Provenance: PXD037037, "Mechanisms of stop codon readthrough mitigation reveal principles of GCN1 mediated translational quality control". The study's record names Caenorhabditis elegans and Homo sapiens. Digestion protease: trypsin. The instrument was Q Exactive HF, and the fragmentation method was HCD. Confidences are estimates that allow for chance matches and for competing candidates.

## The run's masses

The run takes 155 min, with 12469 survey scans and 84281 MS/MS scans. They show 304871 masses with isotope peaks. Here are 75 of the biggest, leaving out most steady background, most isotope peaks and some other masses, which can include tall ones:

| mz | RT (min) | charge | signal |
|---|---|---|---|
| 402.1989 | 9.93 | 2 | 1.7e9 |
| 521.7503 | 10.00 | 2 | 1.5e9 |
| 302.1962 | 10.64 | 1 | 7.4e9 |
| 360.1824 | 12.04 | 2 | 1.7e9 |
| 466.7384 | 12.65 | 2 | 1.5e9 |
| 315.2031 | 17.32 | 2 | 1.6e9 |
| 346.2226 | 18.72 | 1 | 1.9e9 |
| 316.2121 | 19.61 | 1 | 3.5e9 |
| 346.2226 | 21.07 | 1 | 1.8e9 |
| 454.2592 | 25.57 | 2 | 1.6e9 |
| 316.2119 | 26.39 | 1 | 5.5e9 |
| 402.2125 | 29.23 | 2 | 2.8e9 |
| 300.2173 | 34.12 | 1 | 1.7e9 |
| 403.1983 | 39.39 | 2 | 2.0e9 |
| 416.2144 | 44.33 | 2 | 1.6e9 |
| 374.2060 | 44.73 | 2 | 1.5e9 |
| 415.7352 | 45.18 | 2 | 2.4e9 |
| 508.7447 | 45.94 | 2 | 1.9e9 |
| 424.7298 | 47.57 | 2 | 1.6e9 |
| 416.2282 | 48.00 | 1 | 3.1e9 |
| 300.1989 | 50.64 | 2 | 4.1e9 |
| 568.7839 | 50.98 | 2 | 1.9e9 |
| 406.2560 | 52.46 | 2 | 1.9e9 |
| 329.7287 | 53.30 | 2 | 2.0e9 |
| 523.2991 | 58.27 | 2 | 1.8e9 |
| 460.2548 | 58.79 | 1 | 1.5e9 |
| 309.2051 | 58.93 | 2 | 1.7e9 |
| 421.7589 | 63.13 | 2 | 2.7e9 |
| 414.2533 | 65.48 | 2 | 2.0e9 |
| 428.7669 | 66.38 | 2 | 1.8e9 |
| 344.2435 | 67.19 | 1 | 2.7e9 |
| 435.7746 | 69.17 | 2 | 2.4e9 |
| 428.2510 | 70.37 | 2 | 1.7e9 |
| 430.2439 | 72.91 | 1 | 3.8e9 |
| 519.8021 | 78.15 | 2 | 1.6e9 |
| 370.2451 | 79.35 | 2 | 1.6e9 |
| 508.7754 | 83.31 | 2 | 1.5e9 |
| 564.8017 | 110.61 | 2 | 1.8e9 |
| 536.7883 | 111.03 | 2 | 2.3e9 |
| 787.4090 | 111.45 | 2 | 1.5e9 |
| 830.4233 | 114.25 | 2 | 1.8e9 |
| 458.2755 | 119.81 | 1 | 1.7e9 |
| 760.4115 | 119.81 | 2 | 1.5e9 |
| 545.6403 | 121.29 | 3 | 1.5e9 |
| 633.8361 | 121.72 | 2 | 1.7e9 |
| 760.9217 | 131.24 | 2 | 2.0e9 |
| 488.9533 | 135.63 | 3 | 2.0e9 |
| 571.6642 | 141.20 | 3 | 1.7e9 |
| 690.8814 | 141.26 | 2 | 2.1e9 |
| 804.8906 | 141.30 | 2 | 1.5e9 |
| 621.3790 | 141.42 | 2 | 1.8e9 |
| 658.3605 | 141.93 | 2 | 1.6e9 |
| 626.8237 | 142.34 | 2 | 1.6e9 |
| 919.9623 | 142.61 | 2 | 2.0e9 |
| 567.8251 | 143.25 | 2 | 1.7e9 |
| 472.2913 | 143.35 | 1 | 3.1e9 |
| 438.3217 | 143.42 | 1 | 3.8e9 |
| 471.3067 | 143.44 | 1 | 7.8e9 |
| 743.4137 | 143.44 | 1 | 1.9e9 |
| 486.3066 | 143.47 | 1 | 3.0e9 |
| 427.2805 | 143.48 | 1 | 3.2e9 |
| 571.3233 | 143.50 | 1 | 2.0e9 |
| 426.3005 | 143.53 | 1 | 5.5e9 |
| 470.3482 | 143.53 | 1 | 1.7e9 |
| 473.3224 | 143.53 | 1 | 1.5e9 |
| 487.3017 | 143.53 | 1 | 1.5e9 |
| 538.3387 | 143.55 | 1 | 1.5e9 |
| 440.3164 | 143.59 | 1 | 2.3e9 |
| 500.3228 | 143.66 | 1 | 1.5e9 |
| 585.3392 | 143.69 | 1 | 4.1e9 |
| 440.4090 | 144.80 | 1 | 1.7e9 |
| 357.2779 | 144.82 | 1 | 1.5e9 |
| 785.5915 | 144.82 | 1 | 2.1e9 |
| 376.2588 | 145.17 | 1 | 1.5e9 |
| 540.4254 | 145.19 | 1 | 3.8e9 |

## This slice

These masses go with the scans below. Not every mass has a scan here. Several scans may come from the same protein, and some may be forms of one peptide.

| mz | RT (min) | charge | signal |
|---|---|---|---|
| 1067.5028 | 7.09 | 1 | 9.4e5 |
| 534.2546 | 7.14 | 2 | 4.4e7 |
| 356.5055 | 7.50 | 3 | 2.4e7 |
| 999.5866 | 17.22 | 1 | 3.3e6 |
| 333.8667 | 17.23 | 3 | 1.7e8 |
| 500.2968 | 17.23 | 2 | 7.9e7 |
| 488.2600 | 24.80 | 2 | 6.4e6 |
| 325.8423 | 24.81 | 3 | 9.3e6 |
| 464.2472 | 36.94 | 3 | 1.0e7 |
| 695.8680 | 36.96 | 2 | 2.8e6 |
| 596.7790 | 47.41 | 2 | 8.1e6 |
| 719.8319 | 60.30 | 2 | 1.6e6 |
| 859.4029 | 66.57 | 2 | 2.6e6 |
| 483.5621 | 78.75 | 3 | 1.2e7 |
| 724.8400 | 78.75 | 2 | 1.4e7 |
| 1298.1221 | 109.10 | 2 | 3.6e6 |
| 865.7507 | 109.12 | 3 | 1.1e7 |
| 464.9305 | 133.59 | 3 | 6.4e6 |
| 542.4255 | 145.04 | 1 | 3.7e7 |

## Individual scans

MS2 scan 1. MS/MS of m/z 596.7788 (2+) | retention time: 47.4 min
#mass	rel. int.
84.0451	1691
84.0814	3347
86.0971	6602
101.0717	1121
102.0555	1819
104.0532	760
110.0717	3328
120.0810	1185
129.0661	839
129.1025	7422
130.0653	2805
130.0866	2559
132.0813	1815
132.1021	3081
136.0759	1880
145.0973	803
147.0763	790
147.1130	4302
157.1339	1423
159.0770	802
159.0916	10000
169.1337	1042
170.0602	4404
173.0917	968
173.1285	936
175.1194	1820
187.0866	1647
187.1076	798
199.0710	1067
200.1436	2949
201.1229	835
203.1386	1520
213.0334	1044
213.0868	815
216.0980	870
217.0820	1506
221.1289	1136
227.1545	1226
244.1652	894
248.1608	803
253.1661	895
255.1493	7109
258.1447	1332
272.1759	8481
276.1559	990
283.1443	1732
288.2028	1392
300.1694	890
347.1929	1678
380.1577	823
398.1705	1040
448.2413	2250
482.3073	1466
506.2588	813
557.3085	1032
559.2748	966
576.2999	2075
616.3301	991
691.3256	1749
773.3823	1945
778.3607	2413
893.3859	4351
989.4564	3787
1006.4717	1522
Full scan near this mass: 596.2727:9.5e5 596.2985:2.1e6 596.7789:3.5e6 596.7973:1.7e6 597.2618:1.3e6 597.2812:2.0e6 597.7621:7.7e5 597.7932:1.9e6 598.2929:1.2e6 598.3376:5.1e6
Peaks accounted for:
* 147.1130 = y1+ +K
* 276.1559 = y2+ +E
* 347.1929 = y3+ +A
* 448.2413 = y4+ +T
* 576.2999 = y5+ +Q
* 691.3256 = y6+ +N(deam)
* 778.3607 = y7+ +S
* 893.3859 = y8+ +D
* 1006.4717 = y9+ +L
* 300.1694 = b2+ +WL
* 129.1025 = y1-H2O+
* 130.0866 = y1-NH3+
* 258.1447 = y2-H2O+
* 559.2748 = y5-NH3+
* 272.1759 = a2+
* 145.0973 = int. TA-CO
* 173.0917 = int. TA
* 84.0451 = imm(E-H2O)
* 84.0814 = imm(K-NH3)
* 86.0971 = imm(L/I)
* 101.0717 = imm(Q)
* 102.0555 = imm(E)
* 159.0916 = imm(W)
Suggested sequence: WLDSN(deam)QTAEK 98%

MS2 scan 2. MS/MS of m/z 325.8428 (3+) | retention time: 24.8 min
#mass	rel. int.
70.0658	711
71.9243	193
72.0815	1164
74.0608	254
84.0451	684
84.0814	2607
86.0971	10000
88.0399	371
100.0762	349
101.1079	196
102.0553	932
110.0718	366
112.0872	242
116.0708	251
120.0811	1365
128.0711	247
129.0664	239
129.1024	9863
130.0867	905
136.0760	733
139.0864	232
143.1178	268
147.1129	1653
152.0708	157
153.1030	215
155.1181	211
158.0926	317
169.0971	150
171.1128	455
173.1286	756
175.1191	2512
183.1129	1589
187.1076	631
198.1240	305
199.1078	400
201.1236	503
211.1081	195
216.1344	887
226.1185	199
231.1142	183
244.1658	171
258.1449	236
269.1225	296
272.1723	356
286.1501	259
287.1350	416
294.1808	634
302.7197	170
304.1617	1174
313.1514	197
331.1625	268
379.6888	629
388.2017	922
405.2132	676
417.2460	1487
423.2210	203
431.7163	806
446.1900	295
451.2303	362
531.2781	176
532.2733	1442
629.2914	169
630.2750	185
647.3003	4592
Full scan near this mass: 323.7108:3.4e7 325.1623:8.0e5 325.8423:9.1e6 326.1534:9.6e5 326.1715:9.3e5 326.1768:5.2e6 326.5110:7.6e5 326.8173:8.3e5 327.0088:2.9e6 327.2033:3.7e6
Peaks accounted for:
* 175.1191 = y1+ +R
* 304.1617 = y2+ +E
* 417.2460 = y3+ +I
* 532.2733 = y4+ +D
* 647.3003 = y5+ +D
* 388.2017 = y6++ +K
* 431.7163 = y7++ +S
* 201.1236 = b2+ +LS
* 158.0926 = y1-NH3+
* 286.1501 = y2-H2O+
* 287.1350 = y2-NH3+
* 629.2914 = y5-H2O+
* 630.2750 = y5-NH3+
* 379.6888 = y6-NH3++
* 183.1129 = b2-H2O+
* 173.1286 = a2+
* 198.1240 = int. SK-H2O
* 216.1344 = int. SK
* 313.1514 = int. SKD-H2O
* 331.1625 = int. SKD
* 446.1900 = int. SKDD
* 84.0451 = imm(E-H2O)
* 84.0814 = imm(K-NH3)
* 86.0971 = imm(L/I)
* 88.0399 = imm(D)
* 101.1079 = imm(K)
* 102.0553 = imm(E)
* 112.0872 = imm(R-NH3)
Suggested sequence: LSKDDIER 99%

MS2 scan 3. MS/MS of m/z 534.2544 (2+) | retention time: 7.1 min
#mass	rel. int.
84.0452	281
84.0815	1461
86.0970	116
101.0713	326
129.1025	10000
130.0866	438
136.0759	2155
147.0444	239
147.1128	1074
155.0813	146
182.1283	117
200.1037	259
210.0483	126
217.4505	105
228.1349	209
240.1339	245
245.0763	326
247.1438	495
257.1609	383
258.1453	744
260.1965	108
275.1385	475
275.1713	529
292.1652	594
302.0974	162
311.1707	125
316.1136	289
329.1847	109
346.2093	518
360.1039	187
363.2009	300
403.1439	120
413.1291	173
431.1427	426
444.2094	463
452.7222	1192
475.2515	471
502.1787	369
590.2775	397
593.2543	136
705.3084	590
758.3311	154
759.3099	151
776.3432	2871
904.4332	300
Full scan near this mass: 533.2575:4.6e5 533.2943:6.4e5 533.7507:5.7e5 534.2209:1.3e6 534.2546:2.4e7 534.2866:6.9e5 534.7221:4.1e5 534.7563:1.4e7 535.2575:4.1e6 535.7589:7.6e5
Peaks accounted for:
* 147.1128 = y1+ +K
* 275.1713 = y2+ +Q
* 346.2093 = y3+ +A
* 475.2515 = y4+ +E
* 590.2775 = y5+ +D
* 705.3084 = y6+ +D
* 776.3432 = y7+ +A
* 904.4332 = y8+ +K
* 452.7222 = y8++
* 292.1652 = b2+ +YK
* 363.2009 = b3+ +A
* 593.2543 = b5+ +DD
* 129.1025 = y1-H2O+
* 130.0866 = y1-NH3+
* 257.1609 = y2-H2O+
* 258.1453 = y2-NH3+
* 329.1847 = y3-NH3+
* 758.3311 = y7-H2O+
* 759.3099 = y7-NH3+
* 444.2094 = y8-NH3++
* 275.1385 = b2-NH3+
* 200.1037 = int. AQ
* 245.0763 = int. DE
* 302.0974 = int. ADD
* 316.1136 = int. DEA
* 360.1039 = int. DDE
* 431.1427 = int. ADDE
* 84.0452 = imm(E-H2O)
* 84.0815 = imm(K-NH3)
* 101.0713 = imm(Q)
* 136.0759 = imm(Y)
Suggested sequence: YKADDEAQK 99%

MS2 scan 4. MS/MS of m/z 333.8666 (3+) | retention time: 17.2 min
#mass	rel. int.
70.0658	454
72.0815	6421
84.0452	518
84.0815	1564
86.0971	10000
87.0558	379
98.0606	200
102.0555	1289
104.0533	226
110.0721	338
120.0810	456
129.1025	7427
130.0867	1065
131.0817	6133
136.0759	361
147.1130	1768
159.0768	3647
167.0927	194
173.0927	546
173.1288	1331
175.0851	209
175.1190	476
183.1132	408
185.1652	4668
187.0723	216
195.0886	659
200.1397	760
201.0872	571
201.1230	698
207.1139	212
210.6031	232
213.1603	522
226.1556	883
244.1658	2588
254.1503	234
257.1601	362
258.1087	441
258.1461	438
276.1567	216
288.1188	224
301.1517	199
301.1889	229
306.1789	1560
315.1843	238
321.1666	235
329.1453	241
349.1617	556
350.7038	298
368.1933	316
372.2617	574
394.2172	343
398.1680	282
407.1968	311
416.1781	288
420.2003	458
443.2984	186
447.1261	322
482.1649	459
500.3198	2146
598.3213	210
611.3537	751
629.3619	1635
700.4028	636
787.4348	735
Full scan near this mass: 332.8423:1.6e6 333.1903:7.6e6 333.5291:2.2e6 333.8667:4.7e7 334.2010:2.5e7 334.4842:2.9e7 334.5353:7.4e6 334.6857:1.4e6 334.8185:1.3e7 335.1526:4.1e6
Peaks accounted for:
* 147.1130 = y1+ +K
* 244.1658 = y2+ +P
* 372.2617 = y3+ +K
* 443.2984 = y4+ +A
* 500.3198 = y5+ +G
* 629.3619 = y6+ +E
* 315.1843 = y6++
* 700.4028 = y7+ +A
* 350.7038 = y7++
* 787.4348 = y8+ +S
* 394.2172 = y8++
* 213.1603 = b2+ +VI
* 129.1025 = y1-H2O+
* 130.0867 = y1-NH3+
* 226.1556 = y2-H2O+
* 611.3537 = y6-H2O+
* 306.1789 = y6-H2O++
* 185.1652 = a2+
* 131.0817 = int. SA-CO
* 159.0768 = int. SA
* 173.0927 = int. AE-CO
* 173.1288 = int. IS-CO
* 183.1132 = int. IS-H2O
* 187.0723 = int. EG
* 200.1397 = int. AK
* 201.0872 = int. AE
* 201.1230 = int. IS
* 257.1601 = int. GAK
* 258.1087 = int. AEG
* 288.1188 = int. SAE
* 329.1453 = int. AEGA
* 70.0658 = imm(P)
* 72.0815 = imm(V)
* 84.0452 = imm(E-H2O)
* 84.0815 = imm(K-NH3)
* 86.0971 = imm(L/I)
* 102.0555 = imm(E)
Suggested sequence: VISAEGAKPK 99%

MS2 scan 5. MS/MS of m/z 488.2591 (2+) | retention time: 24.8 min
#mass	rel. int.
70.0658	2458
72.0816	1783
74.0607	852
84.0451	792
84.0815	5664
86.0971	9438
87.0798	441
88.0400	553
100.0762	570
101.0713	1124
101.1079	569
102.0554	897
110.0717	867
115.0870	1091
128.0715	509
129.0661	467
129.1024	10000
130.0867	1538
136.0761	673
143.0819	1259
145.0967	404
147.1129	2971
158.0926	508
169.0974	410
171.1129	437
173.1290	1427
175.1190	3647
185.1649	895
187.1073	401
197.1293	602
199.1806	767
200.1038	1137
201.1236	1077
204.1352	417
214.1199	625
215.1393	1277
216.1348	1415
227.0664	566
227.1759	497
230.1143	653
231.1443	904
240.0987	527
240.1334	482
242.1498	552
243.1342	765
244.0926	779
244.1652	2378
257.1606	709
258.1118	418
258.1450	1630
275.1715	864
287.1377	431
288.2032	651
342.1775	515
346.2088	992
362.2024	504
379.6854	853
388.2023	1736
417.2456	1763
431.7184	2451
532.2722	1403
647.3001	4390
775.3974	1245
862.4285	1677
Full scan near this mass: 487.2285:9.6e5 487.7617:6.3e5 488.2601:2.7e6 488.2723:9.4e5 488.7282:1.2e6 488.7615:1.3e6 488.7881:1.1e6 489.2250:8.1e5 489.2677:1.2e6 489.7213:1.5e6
Same neutral mass as scan 2, in a different charge state and at about the same time. Shared peaks include that scan's b2+, y1+, y3+, y4+, y5+, y6++ and y7++.
Peaks accounted for:
* 175.1190 = y1+ +R
* 417.2456 = y3+ +IE
* 532.2722 = y4+ +D
* 647.3001 = y5+ +D
* 775.3974 = y6+ +K
* 388.2023 = y6++
* 862.4285 = y7+ +S
* 431.7184 = y7++
* 201.1236 = b2+ +LS
* 158.0926 = y1-NH3+
* 287.1377 = y2-NH3+
* 379.6854 = y6-NH3++
* 173.1290 = a2+
* 84.0451 = imm(E-H2O)
* 84.0815 = imm(K-NH3)
* 86.0971 = imm(L/I)
* 88.0400 = imm(D)
* 101.1079 = imm(K)
* 102.0554 = imm(E)
Suggested sequence: LSKDDIER 99%

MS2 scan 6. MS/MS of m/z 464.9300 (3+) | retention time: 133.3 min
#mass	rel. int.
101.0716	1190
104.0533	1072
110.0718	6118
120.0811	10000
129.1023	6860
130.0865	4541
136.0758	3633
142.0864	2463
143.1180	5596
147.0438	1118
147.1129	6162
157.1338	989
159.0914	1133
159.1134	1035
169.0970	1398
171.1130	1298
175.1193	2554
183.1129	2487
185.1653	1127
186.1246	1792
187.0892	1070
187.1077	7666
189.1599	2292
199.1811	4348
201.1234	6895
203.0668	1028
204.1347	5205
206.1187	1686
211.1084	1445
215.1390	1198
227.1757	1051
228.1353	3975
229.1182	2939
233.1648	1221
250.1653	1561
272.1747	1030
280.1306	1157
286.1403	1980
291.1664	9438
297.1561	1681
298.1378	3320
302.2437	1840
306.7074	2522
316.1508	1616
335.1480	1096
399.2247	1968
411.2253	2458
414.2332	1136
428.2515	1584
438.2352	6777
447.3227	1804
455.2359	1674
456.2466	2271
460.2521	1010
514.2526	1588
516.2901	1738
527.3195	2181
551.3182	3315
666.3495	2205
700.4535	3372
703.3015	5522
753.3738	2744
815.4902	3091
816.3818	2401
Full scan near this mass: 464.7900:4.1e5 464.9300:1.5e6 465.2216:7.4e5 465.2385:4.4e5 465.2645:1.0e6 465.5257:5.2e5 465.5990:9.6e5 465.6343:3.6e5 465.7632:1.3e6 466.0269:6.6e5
Peaks accounted for:
* 147.1129 = y1+ +K
* 204.1347 = y2+ +G
* 291.1664 = y3+ +S
* 438.2352 = y4+ +F
* 551.3182 = y5+ +L
* 666.3495 = y6+ +D
* 753.3738 = y7+ +S
* 228.1353 = b2+ +VQ
* 414.2332 = b3+ +K(cm)
* 527.3195 = b4+ +L
* 129.1023 = y1-H2O+
* 130.0865 = y1-NH3+
* 186.1246 = y2-H2O+
* 187.1077 = y2-NH3+
* 211.1084 = b2-NH3+
* 298.1378 = int. LSD-H2O
* 316.1508 = int. LSD
* 428.2515 = int. QK(cm)L
* 101.0716 = imm(Q)
* 120.0811 = imm(F)
Suggested sequence: VQK(cm)LLSDLFSGK 75%

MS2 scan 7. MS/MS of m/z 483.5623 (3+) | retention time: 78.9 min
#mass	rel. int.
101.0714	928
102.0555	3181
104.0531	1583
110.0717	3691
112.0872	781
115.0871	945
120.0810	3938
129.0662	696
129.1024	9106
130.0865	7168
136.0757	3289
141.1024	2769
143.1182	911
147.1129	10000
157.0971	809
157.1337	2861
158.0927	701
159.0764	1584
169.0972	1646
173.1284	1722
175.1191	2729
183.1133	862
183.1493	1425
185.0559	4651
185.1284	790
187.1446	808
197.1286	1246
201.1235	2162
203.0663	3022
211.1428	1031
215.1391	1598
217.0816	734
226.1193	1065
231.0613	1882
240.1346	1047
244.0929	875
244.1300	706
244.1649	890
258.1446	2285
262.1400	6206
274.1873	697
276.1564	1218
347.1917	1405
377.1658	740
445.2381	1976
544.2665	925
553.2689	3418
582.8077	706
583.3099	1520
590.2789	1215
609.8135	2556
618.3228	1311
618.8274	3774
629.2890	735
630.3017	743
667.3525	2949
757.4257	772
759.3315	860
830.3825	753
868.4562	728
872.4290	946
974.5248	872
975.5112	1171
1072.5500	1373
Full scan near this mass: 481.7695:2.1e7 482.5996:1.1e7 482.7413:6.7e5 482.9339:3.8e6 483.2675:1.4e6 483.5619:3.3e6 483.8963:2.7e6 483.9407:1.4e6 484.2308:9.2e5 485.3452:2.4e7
Peaks accounted for:
* 147.1129 = y1+ +K
* 276.1564 = y2+ +E
* 347.1917 = y3+ +A
* 590.2789 = y5+ +NE
* 553.2689 = y9++
* 609.8135 = y10++ +I
* 231.0613 = b2+ +DD
* 629.2890 = b5+ +IER
* 129.1024 = y1-H2O+
* 130.0865 = y1-NH3+
* 258.1446 = y2-H2O+
* 544.2665 = y9-H2O++
* 203.0663 = a2+
* 102.0555 = imm(E)
* 104.0531 = imm(M)
* 112.0872 = imm(R-NH3)
Suggested sequence: DDIERMVNEAEK 99%

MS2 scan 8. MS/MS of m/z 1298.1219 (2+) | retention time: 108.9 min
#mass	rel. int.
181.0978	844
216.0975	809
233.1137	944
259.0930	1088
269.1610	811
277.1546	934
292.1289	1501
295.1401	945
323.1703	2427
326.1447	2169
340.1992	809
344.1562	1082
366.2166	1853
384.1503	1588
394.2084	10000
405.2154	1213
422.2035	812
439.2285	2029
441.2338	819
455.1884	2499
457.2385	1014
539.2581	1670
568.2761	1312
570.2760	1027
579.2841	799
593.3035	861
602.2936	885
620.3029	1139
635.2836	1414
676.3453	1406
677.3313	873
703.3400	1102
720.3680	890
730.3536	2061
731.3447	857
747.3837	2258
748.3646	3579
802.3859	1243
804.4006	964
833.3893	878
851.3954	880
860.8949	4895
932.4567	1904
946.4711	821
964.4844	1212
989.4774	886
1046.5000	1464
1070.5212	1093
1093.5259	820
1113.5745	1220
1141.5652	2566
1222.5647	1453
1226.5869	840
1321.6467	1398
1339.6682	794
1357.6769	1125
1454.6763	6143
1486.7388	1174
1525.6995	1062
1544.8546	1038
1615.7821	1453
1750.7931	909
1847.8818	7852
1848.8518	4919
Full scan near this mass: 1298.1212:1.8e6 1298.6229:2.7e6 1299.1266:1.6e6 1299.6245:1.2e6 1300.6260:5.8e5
Peaks accounted for:
* 233.1137 = y2+ +VD
* 802.3859 = y7+
* 1454.6763 = y17+
* 1525.6995 = y18+ +A
* 1847.8818 = y22+
* 277.1546 = b2+ +LY
* 405.2154 = b3+ +Q
* 620.3029 = b6+ +SAG
* 677.3313 = b7+ +G
* 748.3646 = b8+ +A
* 1070.5212 = b12+
* 1141.5652 = b13+ +A
* 602.2936 = b6-H2O+
* 730.3536 = b8-H2O+
* 731.3447 = b8-NH3+
* 720.3680 = a8+
* 1113.5745 = a13+
* 216.0975 = int. SAG
* 323.1703 = int. GAPP
* 344.1562 = int. QSAG
* 394.2084 = int. PPGAA
* 441.2338 = int. PTIE
* 570.2760 = int. PTIEE
Suggested sequence: LYQSAGGAPPGAAPGGAAGGAGGPTIEEVD 90%

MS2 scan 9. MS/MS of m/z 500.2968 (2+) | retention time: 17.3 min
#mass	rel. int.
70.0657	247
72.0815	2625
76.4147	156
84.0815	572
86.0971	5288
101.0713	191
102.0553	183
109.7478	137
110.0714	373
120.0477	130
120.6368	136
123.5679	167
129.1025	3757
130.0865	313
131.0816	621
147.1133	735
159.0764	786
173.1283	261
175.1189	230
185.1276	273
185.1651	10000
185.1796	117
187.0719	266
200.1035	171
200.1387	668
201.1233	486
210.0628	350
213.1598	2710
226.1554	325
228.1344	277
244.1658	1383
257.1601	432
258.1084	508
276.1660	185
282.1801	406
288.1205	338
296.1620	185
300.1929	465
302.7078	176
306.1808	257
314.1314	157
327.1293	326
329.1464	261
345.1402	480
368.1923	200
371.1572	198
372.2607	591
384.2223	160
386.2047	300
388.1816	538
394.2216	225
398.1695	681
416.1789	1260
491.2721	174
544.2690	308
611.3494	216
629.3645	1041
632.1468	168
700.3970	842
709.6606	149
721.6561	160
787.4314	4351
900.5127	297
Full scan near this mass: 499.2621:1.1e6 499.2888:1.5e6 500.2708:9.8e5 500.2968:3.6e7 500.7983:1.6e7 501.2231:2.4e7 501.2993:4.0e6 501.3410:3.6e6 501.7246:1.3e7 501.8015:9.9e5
Same neutral mass as scan 4, at another charge and at about the same time. Shared peaks include scan 4's b2+, y1+, y2+, y3+, y6+, y7+, y8+ and y8++.
Peaks accounted for:
* 147.1133 = y1+ +K
* 244.1658 = y2+ +P
* 372.2607 = y3+ +K
* 629.3645 = y6+ +EGA
* 700.3970 = y7+ +A
* 787.4314 = y8+ +S
* 394.2216 = y8++
* 900.5127 = y9+ +I
* 213.1598 = b2+ +VI
* 300.1929 = b3+ +S
* 129.1025 = y1-H2O+
* 130.0865 = y1-NH3+
* 226.1554 = y2-H2O+
* 611.3494 = y6-H2O+
* 306.1808 = y6-H2O++
* 282.1801 = b3-H2O+
* 185.1651 = a2+
* 131.0816 = int. SA-CO
* 159.0764 = int. SA
* 173.1283 = int. IS-CO
* 187.0719 = int. EG
* 200.1387 = int. AK
* 201.1233 = int. IS
* 257.1601 = int. GAK
* 258.1084 = int. AEG
* 288.1205 = int. SAE
* 329.1464 = int. AEGA
* 345.1402 = int. SAEG
* 386.2047 = int. EGAK
* 70.0657 = imm(P)
* 72.0815 = imm(V)
* 84.0815 = imm(K-NH3)
* 86.0971 = imm(L/I)
* 102.0553 = imm(E)
Suggested sequence: VISAEGAKPK 99%

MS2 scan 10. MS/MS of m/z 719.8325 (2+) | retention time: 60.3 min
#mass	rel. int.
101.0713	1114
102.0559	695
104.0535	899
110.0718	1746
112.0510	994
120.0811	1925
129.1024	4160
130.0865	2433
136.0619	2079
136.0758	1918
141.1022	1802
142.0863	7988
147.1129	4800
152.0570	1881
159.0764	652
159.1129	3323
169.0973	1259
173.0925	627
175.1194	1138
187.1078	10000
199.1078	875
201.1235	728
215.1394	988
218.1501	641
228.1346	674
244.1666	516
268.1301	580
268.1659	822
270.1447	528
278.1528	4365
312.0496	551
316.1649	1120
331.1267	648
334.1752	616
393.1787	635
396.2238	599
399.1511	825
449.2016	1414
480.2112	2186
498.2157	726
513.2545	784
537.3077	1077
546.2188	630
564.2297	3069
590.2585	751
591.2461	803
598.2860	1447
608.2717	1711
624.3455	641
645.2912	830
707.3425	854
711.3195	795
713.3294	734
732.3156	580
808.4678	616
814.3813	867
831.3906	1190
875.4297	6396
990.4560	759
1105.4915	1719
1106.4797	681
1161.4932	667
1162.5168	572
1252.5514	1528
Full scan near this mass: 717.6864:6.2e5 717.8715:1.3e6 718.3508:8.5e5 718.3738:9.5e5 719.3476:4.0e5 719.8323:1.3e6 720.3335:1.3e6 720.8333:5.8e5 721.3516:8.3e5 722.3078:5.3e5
Peaks accounted for:
* 147.1129 = y1+ +K
* 278.1528 = y2+ +M
* 393.1787 = y3+ +D
* 480.2112 = y4+ +S
* 608.2717 = y5+ +Q
* 707.3425 = y6+ +V
* 875.4297 = y8+ +PA
* 990.4560 = y9+ +D
* 1105.4915 = y10+ +D
* 1252.5514 = y11+ +F
* 334.1752 = b2+ +K(cm)F
* 449.2016 = b3+ +D
* 564.2297 = b4+ +D
* 732.3156 = b6+ +PA
* 831.3906 = b7+ +V
* 1161.4932 = b10+ +QSD
* 129.1024 = y1-H2O+
* 130.0865 = y1-NH3+
* 590.2585 = y5-H2O+
* 591.2461 = y5-NH3+
* 316.1649 = b2-H2O+
* 546.2188 = b4-H2O+
* 159.1129 = a1+
* 711.3195 = prec-NH3++
* 141.1022 = int. PA-CO
* 169.0973 = int. PA
* 228.1346 = int. VQ
* 268.1659 = int. PAV
* 331.1267 = int. QSD
* 396.2238 = int. PAVQ
* 399.1511 = int. DDPA
* 598.2860 = int. PAVQSD
* 101.0713 = imm(Q)
* 104.0535 = imm(M)
* 120.0811 = imm(F)
Suggested sequence: K(cm)FDDPAVQSDMK 75%

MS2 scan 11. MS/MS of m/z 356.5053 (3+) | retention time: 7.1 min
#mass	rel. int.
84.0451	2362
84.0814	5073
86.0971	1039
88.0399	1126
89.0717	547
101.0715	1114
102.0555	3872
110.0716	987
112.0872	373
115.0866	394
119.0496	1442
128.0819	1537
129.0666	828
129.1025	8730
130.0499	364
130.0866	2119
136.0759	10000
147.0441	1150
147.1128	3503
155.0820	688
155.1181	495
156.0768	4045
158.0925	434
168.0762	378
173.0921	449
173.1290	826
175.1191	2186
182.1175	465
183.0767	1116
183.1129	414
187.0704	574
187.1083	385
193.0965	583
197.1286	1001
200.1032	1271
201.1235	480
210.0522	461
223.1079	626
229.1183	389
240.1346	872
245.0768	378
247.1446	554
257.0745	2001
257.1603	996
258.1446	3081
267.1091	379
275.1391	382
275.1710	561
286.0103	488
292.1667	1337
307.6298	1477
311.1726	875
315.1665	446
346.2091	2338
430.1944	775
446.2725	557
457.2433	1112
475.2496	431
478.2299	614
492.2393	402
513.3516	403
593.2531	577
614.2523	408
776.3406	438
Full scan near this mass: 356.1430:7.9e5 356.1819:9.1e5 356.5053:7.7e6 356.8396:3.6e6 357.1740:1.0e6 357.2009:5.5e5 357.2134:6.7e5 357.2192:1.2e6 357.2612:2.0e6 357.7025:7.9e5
Same neutral mass as scan 3, at another charge and at about the same time. Shared peaks include scan 3's b2+, b5+, y1+, y2+, y3+, y4+ and y7+.
Peaks accounted for:
* 147.1128 = y1+ +K
* 275.1710 = y2+ +Q
* 346.2091 = y3+ +A
* 475.2496 = y4+ +E
* 776.3406 = y7+ +ADD
* 292.1667 = b2+ +YK
* 478.2299 = b4+ +AD
* 593.2531 = b5+ +D
* 129.1025 = y1-H2O+
* 130.0866 = y1-NH3+
* 257.1603 = y2-H2O+
* 258.1446 = y2-NH3+
* 457.2433 = y4-H2O+
* 275.1391 = b2-NH3+
* 315.1665 = int. KAD
* 430.1944 = int. KADD
* 84.0451 = imm(E-H2O)
* 84.0814 = imm(K-NH3)
* 88.0399 = imm(D)
* 101.0715 = imm(Q)
* 102.0555 = imm(E)
* 136.0759 = imm(Y)
Suggested sequence: YKADDEAQK 99%

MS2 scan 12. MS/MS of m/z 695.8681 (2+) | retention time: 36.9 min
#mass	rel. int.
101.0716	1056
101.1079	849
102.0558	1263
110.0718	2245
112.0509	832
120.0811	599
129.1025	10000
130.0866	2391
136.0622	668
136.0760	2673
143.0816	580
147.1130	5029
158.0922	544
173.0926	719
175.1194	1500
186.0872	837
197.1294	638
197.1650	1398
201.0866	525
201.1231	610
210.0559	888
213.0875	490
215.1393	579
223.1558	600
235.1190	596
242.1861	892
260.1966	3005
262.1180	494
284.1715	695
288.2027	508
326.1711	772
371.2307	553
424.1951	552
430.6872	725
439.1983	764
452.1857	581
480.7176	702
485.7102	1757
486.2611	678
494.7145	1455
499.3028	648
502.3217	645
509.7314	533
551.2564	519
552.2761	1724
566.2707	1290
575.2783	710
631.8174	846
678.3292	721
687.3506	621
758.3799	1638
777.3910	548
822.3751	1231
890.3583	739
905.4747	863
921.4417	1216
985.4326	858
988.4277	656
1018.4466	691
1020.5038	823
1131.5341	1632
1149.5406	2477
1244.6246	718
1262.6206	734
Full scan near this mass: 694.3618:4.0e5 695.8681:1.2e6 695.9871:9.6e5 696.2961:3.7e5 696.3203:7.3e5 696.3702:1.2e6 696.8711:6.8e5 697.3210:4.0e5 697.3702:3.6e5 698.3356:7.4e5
Peaks accounted for:
* 147.1130 = y1+ +K
* 260.1966 = y2+ +L
* 502.3217 = y4+ +EI
* 777.3910 = y6+ +C(cam)D
* 905.4747 = y7+ +K
* 1020.5038 = y8+ +D
* 1149.5406 = y9+ +E
* 575.2783 = y9++
* 1262.6206 = y10+ +I
* 631.8174 = y10++
* 242.1861 = b2+ +KI
* 371.2307 = b3+ +E
* 486.2611 = b4+ +D
* 1018.4466 = b8+
* 509.7314 = b8++
* 1131.5341 = b9+ +I
* 566.2707 = b9++
* 1244.6246 = b10+ +L
* 129.1025 = y1-H2O+
* 130.0866 = y1-NH3+
* 101.1079 = a1+
* 687.3506 = prec-NH3++
* 102.0558 = imm(E)
Suggested sequence: KIEDKC(cam)DEILK 99%

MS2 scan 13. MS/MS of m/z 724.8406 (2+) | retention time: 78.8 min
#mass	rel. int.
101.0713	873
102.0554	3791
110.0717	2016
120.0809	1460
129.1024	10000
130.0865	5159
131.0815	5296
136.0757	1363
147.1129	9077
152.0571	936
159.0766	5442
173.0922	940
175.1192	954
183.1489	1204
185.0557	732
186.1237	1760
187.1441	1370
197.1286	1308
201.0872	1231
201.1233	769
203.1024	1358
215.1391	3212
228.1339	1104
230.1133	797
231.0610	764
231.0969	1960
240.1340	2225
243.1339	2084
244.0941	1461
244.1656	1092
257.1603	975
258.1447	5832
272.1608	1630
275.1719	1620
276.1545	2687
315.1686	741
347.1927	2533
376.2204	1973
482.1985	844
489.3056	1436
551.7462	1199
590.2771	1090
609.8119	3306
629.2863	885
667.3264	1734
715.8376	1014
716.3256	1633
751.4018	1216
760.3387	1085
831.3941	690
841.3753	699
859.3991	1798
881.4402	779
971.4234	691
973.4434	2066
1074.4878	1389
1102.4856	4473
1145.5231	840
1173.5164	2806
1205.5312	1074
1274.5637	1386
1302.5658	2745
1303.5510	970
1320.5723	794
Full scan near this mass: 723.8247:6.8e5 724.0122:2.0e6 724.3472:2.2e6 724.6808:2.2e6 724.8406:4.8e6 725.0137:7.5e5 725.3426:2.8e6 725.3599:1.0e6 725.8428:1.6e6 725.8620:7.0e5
Same neutral mass as scan 7, in a different charge state and at about the same time. The peaks in common include that scan's b2+, b5+, y1+, y2+, y3+, y5+ and y10++.
Peaks accounted for:
* 147.1129 = y1+ +K
* 276.1545 = y2+ +E
* 347.1927 = y3+ +A
* 590.2771 = y5+ +NE
* 609.8119 = y10++
* 667.3264 = y11++ +D
* 231.0610 = b2+ +DD
* 629.2863 = b5+ +IER
* 859.3991 = b7+ +MV
* 973.4434 = b8+ +N
* 1102.4856 = b9+ +E
* 551.7462 = b9++
* 1173.5164 = b10+ +A
* 1302.5658 = b11+ +E
* 129.1024 = y1-H2O+
* 130.0865 = y1-NH3+
* 258.1447 = y2-H2O+
* 1074.4878 = a9+
* 1145.5231 = a10+
* 1274.5637 = a11+
* 715.8376 = prec-H2O++
* 716.3256 = prec-NH3++
* 173.0922 = int. EA-CO
* 201.0872 = int. EA
* 215.1391 = int. IE-CO
* 243.1339 = int. IE
* 244.0941 = int. NE
* 102.0554 = imm(E)
Suggested sequence: DDIERMVNEAEK 99%

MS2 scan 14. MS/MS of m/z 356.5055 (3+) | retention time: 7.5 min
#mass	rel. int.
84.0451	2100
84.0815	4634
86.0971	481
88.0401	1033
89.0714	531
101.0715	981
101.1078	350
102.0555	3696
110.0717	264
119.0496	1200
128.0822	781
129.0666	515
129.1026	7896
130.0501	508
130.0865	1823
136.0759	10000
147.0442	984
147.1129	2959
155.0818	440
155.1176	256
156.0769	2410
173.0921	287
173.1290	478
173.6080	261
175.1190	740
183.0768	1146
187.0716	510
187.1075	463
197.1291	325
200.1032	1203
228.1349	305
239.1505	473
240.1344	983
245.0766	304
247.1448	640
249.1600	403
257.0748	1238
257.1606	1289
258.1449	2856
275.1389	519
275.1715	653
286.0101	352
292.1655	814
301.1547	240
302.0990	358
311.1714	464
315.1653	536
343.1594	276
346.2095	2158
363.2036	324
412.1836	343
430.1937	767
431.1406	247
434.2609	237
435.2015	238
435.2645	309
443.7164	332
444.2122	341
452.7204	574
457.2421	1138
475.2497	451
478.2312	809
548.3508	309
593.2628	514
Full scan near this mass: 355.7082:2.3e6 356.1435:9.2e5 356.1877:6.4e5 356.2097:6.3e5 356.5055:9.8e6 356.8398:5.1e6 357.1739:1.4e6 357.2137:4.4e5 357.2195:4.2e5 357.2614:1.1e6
Same neutral mass as scan 3, at another charge and at about the same time. Shared peaks include scan 3's b2+, b3+, b5+, y1+, y2+, y3+, y4+ and y8++.
Peaks accounted for:
* 147.1129 = y1+ +K
* 275.1715 = y2+ +Q
* 346.2095 = y3+ +A
* 173.6080 = y3++
* 475.2497 = y4+ +E
* 452.7204 = y8++
* 292.1655 = b2+ +YK
* 363.2036 = b3+ +A
* 478.2312 = b4+ +D
* 593.2628 = b5+ +D
* 129.1026 = y1-H2O+
* 130.0865 = y1-NH3+
* 257.1606 = y2-H2O+
* 258.1449 = y2-NH3+
* 457.2421 = y4-H2O+
* 443.7164 = y8-H2O++
* 444.2122 = y8-NH3++
* 275.1389 = b2-NH3+
* 302.0990 = int. ADD
* 315.1653 = int. KAD
* 430.1937 = int. KADD
* 431.1406 = int. ADDE
* 84.0451 = imm(E-H2O)
* 84.0815 = imm(K-NH3)
* 88.0401 = imm(D)
* 101.0715 = imm(Q)
* 101.1078 = imm(K)
* 102.0555 = imm(E)
* 136.0759 = imm(Y)
Suggested sequence: YKADDEAQK 99%

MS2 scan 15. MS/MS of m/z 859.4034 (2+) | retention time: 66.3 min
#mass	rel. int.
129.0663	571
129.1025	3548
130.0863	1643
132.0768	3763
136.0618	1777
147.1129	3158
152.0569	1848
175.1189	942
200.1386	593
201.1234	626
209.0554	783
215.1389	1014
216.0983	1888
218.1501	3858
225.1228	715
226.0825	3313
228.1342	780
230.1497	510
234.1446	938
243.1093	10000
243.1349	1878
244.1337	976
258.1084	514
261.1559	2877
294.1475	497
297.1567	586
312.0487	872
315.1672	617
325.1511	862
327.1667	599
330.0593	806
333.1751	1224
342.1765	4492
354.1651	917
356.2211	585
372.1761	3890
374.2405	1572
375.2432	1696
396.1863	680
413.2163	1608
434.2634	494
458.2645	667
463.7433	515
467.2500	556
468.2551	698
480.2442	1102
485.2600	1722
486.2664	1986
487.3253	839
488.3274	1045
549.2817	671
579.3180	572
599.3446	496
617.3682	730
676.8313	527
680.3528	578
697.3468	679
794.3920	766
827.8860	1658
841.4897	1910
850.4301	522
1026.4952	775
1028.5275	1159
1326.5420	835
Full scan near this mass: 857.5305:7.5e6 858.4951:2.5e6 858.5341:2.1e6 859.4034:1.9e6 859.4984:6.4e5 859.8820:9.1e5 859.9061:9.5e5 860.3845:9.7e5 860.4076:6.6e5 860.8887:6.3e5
Peaks accounted for:
* 147.1129 = y1+ +K
* 218.1501 = y2+ +A
* 333.1751 = y3+ +D
* 480.2442 = y4+ +F
* 579.3180 = y5+ +V
* 680.3528 = y6+ +T
* 794.3920 = y7+ +N
* 243.1093 = b2+ +NQ
* 342.1765 = b3+ +V
* 413.2163 = b4+ +A
* 129.1025 = y1-H2O+
* 130.0863 = y1-NH3+
* 200.1386 = y2-H2O+
* 201.1234 = y2-NH3+
* 315.1672 = y3-H2O+
* 1026.4952 = y9-H2O+
* 226.0825 = b2-NH3+
* 325.1511 = b3-NH3+
* 396.1863 = b4-NH3+
Suggested sequence: NQVAM(ox)NP(ox)HNTVFDAK 45% or NQVAM(ox)NPH(ox)NTVFDAK 25%
Same sequence; the site is what is uncertain.

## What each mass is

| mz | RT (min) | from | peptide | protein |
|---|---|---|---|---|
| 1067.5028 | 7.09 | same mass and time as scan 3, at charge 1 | YKADDEAQK | hsp-1 |
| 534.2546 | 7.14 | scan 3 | YKADDEAQK | hsp-1 |
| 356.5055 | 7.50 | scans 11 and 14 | YKADDEAQK | hsp-1 |
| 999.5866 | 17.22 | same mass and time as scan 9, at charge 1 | VISAEGAKPK | hsp-1 |
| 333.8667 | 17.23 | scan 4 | VISAEGAKPK | hsp-1 |
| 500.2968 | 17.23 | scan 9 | VISAEGAKPK | hsp-1 |
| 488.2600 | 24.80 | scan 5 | LSKDDIER | hsp-1 |
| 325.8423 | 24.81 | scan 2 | LSKDDIER | hsp-1 |
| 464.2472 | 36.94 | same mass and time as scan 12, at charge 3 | KIEDKC(cam)DEILK | hsp-1 |
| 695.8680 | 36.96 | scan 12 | KIEDKC(cam)DEILK | hsp-1 |
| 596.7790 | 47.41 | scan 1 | WLDSN(deam)QTAEK | hsp-1 |
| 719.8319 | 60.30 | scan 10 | K(cm)FDDPAVQSDMK (uncertain) | hsp-1, if the peptide is right |
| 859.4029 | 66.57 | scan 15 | NQVAM(ox)NP(ox)HNTVFDAK (only a guess) | hsp-1, if the peptide is right |
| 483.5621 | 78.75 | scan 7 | DDIERMVNEAEK | hsp-1 |
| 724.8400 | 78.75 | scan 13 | DDIERMVNEAEK | hsp-1 |
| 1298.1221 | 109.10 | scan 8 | LYQSAGGAPPGAAPGGAAGGAGGPTIEEVD | hsp-1 |
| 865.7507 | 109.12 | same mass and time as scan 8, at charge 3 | LYQSAGGAPPGAAPGGAAGGAGGPTIEEVD | hsp-1 |
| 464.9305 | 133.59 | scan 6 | VQK(cm)LLSDLFSGK (uncertain) | hsp-1, if the peptide is right |
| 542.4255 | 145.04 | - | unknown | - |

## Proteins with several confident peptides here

- Scans 1, 2, 3, 4, 5, 7, 8, 9, 11, 12, 13 and 14: 7 peptides of Heat shock protein hsp-1 (hsp-1, P09446). These scans cover residues 94-103, 511-534, 570-590 and 611-640 of its 640 residues. Scans 6, 10 and 15 may belong here too.